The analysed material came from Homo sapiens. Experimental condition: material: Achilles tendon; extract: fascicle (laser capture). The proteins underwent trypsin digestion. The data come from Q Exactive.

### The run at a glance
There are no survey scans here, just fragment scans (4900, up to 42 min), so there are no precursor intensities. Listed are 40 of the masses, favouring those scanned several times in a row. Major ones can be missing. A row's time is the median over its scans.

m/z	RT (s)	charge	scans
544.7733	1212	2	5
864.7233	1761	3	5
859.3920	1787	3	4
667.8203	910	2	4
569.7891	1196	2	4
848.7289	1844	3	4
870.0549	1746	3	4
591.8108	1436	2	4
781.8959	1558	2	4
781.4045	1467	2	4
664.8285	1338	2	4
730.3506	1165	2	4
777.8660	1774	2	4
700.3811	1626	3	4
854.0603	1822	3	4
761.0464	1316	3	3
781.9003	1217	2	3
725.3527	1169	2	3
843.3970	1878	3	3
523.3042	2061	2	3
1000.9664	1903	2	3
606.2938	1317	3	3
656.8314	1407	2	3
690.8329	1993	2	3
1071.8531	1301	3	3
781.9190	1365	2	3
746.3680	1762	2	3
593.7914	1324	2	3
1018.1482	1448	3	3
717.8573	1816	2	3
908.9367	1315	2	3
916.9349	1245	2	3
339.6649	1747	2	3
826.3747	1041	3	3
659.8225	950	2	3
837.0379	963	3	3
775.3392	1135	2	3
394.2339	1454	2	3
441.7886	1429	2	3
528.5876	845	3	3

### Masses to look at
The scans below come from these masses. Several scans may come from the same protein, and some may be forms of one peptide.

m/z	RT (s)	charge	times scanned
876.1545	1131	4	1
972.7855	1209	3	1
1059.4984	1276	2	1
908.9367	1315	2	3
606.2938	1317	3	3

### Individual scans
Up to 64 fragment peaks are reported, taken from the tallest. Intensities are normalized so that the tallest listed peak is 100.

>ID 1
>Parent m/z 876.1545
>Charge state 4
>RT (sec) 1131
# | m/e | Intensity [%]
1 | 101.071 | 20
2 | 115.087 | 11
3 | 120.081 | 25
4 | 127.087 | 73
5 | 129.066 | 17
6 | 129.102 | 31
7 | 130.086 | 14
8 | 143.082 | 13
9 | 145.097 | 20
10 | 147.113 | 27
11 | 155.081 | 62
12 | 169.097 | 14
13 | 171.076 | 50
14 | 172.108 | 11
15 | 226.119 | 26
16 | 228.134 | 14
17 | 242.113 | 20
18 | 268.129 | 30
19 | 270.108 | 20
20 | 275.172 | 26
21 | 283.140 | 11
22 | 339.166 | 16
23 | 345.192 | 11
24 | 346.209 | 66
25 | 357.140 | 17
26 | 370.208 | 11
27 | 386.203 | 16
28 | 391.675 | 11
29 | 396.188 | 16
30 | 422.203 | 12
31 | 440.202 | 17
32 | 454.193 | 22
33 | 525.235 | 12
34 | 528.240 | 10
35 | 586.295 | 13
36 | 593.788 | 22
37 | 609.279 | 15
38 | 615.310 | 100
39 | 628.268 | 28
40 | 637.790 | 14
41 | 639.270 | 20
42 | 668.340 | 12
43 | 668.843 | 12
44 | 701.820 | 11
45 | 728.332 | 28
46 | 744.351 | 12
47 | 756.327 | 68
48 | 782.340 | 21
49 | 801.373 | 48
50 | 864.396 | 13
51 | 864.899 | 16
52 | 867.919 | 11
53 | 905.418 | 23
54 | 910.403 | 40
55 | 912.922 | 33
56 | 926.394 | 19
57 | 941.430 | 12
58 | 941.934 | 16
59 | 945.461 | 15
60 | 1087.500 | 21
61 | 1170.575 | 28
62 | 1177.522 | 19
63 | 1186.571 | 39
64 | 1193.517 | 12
Top hit: GAP(+15.99)GDRGEPGPP(+15.99)GPAGFAGP(+15.99)P(+15.99)GADGQP(+15.99)GAKGEPGDAGAK
P(correct): 15%
Alternatives: GAP(+15.99)GDRGEPGPP(+15.99)GPAGFAGPP(+15.99)GADGQP(+15.99)GAKGEP(+15.99)GDAGAK - 15%
Peak identities, taking the likeliest candidate:
101.07 → a2
120.08 → imm F
127.09 → int. PG-CO
129.07 → b2
129.10 → y1-H2O
130.09 → y1-NH3
143.08 → int. P(+15.99)G-CO
147.11 → y1
155.08 → int. PG
169.10 → int. PA
171.08 → int. P(+15.99)G
226.12 → int. GPA
242.11 → b3
268.13 → int. GPP(+15.99)
270.11 → int. PGD
275.17 → y3
283.14 → int. GPAG
339.17 → int. P(+15.99)GPA
346.21 → y4
357.14 → int. AP(+15.99)GD
370.21 → int. P(+15.99)GAK
386.20 → int. AKGE
396.19 → int. P(+15.99)GPAG
422.20 → int. PGPP(+15.99)G
609.28 → b7-H2O
615.31 → y7
628.27 → int. P(+15.99)GDRGE
637.79 → b14^2+
701.82 → b16^2+
728.33 → a8
744.35 → y8
756.33 → b8
801.37 → y9
910.40 → b10
912.92 → y20^2+
941.43 → y21^2+
941.93 → y21^2+ M+1
1087.50 → y36^3+
1170.58 → y13
1177.52 → b13

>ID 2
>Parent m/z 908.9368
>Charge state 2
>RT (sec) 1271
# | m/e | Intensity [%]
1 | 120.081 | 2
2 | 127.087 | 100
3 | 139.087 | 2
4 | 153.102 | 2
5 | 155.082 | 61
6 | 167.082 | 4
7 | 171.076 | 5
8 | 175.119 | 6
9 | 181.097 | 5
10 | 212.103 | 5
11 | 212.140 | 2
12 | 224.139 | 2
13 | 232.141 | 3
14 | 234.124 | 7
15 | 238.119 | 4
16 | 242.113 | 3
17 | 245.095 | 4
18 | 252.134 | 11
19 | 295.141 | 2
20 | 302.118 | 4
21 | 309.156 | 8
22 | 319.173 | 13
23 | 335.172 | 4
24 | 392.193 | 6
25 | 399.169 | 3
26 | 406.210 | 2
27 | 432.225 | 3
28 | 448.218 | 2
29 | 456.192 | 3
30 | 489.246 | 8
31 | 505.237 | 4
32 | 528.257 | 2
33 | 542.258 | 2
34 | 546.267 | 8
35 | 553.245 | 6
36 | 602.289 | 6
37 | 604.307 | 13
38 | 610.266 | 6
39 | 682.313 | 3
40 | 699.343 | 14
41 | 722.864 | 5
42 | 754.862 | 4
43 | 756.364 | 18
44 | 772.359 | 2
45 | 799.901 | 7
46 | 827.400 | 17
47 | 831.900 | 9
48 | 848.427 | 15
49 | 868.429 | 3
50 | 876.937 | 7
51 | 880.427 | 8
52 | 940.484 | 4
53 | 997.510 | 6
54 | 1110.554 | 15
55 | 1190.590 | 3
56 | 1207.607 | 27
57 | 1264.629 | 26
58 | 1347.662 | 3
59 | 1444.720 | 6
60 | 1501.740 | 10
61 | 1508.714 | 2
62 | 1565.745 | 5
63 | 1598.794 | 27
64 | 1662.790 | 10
Top hit: GPPGPM(+15.99)GPP(+15.99)GLAGPPGESGR
P(correct): 45%
Alternatives: GPPGPM(+15.99)GPP(+15.99)GIAGPPGESGR - 45%
Peak identities, taking the likeliest candidate:
127.09 → a2
155.08 → b2
171.08 → int. P(+15.99)G
175.12 → y1
224.14 → a3
232.14 → y2
234.12 → b3-H2O
245.10 → int. PM(+15.99)
252.13 → b3
302.12 → int. GPM(+15.99)
309.16 → b4
319.17 → y3
399.17 → int. PGPM(+15.99)
406.21 → b5
448.22 → y4
456.19 → int. PGPM(+15.99)G
489.25 → b6-CH4SO
505.24 → y5
546.27 → b7-CH4SO
553.25 → b6
602.29 → y6
604.31 → y13^2+
610.27 → b7
682.31 → y7-NH3
699.34 → y7
722.86 → y16-CH4SO^2+
754.86 → y16^2+
756.36 → y8
799.90 → y18-CH4SO^2+
827.40 → y9
831.90 → y18^2+
848.43 → y19-CH4SO^2+
876.94 → precursor-CH4SO^2+
880.43 → y19^2+
940.48 → y10
997.51 → y11
1110.55 → y12
1190.59 → y13-NH3
1207.61 → y13
1264.63 → y14
1347.66 → y15-CH4SO
1444.72 → y16-CH4SO
1501.74 → y17-CH4SO
1508.71 → y16
1565.75 → y17
1598.79 → y18-CH4SO
1662.79 → y18

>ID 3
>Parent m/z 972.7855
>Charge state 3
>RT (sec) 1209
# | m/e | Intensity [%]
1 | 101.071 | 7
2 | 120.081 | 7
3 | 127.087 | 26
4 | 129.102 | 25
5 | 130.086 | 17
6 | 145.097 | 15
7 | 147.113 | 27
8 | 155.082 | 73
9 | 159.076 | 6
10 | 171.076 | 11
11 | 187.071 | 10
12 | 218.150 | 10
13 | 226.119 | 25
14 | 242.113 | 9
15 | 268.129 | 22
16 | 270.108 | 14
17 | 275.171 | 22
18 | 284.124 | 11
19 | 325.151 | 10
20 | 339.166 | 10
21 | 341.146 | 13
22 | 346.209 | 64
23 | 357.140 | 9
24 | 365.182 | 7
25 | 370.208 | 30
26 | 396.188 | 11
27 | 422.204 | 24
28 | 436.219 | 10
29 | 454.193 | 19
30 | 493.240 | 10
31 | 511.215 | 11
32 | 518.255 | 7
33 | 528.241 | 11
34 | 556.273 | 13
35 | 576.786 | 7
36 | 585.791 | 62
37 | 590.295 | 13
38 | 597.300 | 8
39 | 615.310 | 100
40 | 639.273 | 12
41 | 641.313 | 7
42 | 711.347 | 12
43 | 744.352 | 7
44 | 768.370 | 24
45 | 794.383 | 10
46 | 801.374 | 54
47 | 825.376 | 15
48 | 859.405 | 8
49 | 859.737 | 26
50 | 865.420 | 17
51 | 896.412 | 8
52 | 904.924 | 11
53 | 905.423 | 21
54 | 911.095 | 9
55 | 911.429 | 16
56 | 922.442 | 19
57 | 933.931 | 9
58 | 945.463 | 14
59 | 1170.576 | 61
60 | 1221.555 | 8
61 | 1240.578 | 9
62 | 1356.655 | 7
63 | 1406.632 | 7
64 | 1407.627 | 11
Top hit: GEPGPP(+15.99)GPAGFAGPP(+15.99)GADGQP(+15.99)GAKGEPGDAGAK
P(correct): 15%
Alternatives: GEP(+15.99)GPPGPAGFAGPP(+15.99)GADGQP(+15.99)GAKGEPGDAGAK - 10%; GEPGP(+15.99)PGPAGFAGPP(+15.99)GADGQP(+15.99)GAKGEPGDAGAK - 5%
Peak identities, taking the likeliest candidate:
101.07 → imm Q
120.08 → imm F
127.09 → int. PG-CO
129.10 → y1-H2O
130.09 → y1-NH3
147.11 → y1
155.08 → int. PG
159.08 → a2
171.08 → int. P(+15.99)G
187.07 → b2
218.15 → y2
226.12 → int. GPA
242.11 → int. QP(+15.99)
268.13 → int. GPP(+15.99)
270.11 → int. PGD
275.17 → y3
284.12 → b3
325.15 → int. GPP(+15.99)G
339.17 → int. P(+15.99)GPA
341.15 → b4
346.21 → y4
357.14 → int. P(+15.99)GAD
365.18 → int. PGPP(+15.99)
370.21 → int. P(+15.99)GAK
396.19 → int. P(+15.99)GPAG
422.20 → int. PGPP(+15.99)G
436.22 → int. PP(+15.99)GPA
454.19 → int. PP(+15.99)GAD
493.24 → int. PP(+15.99)GPAG
511.22 → int. PP(+15.99)GADG
518.26 → y6
556.27 → int. P(+15.99)GAKGE
576.79 → y13-H2O^2+
585.79 → y13^2+
597.30 → y7-H2O
615.31 → y7
641.31 → y14-NH3^2+
744.35 → y8
801.37 → y9
896.41 → y20-NH3^2+
904.92 → y20^2+
905.42 → y20^2+ M+1
1170.58 → y13

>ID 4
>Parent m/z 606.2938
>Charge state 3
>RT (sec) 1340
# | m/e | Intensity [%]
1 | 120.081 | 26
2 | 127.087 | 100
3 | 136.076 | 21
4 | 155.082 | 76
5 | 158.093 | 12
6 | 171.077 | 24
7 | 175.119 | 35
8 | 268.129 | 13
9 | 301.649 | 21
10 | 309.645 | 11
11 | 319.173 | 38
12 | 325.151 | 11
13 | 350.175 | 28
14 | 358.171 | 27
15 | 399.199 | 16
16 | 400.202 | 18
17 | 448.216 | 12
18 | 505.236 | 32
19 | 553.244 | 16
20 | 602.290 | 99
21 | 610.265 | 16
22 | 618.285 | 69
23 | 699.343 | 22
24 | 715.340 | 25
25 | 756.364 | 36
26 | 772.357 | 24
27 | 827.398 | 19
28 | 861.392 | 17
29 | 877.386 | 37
Top hit: GPP(+15.99)GPMGPP(+15.99)GLAGPPGESGR
P(correct): 60%
Alternatives: nothing close
Peak identities:
127.09 → a2
155.08 → b2
158.09 → y1-NH3
171.08 → int. P(+15.99)G
175.12 → y1
268.13 → b3
301.65 → y6^2+
319.17 → y3
325.15 → b4
350.18 → y7^2+
448.22 → y4
505.24 → y5
553.24 → b6
602.29 → y6
610.27 → b7
699.34 → y7
756.36 → y8
827.40 → y9
877.39 → b10

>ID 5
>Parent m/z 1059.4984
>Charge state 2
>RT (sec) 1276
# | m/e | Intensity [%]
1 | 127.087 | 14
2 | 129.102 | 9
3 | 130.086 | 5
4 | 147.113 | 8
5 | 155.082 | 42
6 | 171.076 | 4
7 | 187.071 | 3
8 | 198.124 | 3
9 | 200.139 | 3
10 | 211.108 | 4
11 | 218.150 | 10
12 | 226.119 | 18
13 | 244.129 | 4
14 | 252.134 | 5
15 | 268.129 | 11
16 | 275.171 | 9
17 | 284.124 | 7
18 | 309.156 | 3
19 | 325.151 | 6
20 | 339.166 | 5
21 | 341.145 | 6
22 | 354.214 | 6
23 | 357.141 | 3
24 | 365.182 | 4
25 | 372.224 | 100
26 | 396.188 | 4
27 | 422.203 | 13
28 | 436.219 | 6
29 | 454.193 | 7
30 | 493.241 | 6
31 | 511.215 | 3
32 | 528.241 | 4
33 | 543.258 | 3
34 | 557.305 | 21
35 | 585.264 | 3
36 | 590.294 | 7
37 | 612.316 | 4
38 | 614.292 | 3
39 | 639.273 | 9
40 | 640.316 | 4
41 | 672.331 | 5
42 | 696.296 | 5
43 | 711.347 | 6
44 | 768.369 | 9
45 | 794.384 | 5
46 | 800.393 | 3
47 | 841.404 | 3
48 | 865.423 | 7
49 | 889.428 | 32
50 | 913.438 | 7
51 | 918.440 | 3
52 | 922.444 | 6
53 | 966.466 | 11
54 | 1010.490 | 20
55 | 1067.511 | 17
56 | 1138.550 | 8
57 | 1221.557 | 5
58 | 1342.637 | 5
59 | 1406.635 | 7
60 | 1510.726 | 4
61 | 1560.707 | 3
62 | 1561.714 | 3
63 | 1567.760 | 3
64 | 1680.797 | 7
Top hit: GEPGPP(+15.99)GPAGFAGPP(+15.99)GADGQPGAK
P(correct): 70%
Alternatives: nothing close
Peak identities:
127.09 → int. PG-CO
129.10 → y1-H2O
130.09 → y1-NH3
147.11 → y1
155.08 → int. PG
171.08 → int. P(+15.99)G
187.07 → b2
198.12 → int. QP-CO
200.14 → y2-H2O
211.11 → int. PP(+15.99)
218.15 → y2
226.12 → int. QP
252.13 → int. PGP
268.13 → int. GPP(+15.99)
275.17 → y3
284.12 → b3
325.15 → int. GPP(+15.99)G
339.17 → int. P(+15.99)GPA
341.15 → b4
354.21 → y4-H2O
357.14 → int. P(+15.99)GAD
365.18 → int. PGPP(+15.99)
372.22 → y4
396.19 → int. P(+15.99)GPAG
422.20 → int. PGPP(+15.99)G
436.22 → int. PP(+15.99)GPA
454.19 → int. PP(+15.99)GAD
493.24 → int. PP(+15.99)GPAG
511.22 → int. PP(+15.99)GADG
543.26 → int. P(+15.99)GPAGF
557.31 → y6
672.33 → y7
800.39 → y9
889.43 → y20^2+
913.44 → y10
966.47 → y22^2+
1010.49 → y11
1067.51 → y12
1138.55 → y13
1342.64 → y15
1510.73 → y17
1567.76 → y18
1680.80 → y19

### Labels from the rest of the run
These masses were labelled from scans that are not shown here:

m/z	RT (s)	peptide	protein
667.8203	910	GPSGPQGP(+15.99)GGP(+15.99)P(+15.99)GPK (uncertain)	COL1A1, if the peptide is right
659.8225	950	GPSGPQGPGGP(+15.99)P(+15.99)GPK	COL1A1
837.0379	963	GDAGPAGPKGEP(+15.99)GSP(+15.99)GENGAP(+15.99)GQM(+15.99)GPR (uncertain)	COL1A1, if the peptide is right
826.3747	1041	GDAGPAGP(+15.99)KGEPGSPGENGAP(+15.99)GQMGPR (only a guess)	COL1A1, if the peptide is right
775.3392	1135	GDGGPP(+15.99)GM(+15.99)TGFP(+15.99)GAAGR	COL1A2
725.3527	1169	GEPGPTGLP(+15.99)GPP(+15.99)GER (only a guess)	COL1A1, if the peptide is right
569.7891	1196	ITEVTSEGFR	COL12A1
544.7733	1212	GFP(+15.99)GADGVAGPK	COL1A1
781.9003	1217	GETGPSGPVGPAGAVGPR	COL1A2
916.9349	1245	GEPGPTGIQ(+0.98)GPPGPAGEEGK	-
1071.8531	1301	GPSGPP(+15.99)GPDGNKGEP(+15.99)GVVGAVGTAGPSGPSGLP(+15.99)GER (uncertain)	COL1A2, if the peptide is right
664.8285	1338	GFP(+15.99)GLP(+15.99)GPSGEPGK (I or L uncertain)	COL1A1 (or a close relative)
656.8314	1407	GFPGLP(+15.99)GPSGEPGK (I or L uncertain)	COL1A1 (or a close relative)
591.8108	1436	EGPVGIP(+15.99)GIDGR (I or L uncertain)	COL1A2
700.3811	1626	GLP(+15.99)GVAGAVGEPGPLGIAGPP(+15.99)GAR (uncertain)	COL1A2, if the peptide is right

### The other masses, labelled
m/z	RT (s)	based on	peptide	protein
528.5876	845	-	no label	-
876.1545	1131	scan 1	GAP(+15.99)GDRGEPGPP(+15.99)GPAGFAGP(+15.99)P(+15.99)GADGQP(+15.99)GAKGEPGDAGAK (only a guess)	COL1A1, if the peptide is right
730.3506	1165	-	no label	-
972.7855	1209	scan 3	GEPGPP(+15.99)GPAGFAGPP(+15.99)GADGQP(+15.99)GAKGEPGDAGAK (only a guess)	COL1A1, if the peptide is right
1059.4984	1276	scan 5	GEPGPP(+15.99)GPAGFAGPP(+15.99)GADGQPGAK (uncertain)	COL1A1, if the peptide is right
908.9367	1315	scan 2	GPPGPM(+15.99)GPP(+15.99)GLAGPPGESGR (I or L uncertain)	COL1A1
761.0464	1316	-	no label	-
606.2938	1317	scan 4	GPP(+15.99)GPMGPP(+15.99)GLAGPPGESGR (uncertain)	COL1A1, if the peptide is right
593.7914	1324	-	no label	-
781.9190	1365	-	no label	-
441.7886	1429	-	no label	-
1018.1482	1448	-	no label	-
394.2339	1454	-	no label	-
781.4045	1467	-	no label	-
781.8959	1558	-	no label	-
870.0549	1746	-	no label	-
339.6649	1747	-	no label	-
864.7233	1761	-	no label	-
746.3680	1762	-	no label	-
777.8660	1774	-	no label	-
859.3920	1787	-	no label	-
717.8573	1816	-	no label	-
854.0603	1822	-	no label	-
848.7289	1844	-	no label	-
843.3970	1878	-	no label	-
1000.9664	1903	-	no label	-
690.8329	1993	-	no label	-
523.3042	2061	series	likely a PEG-type polymer or detergent, one of a series 44.026 Da apart in neutral mass	-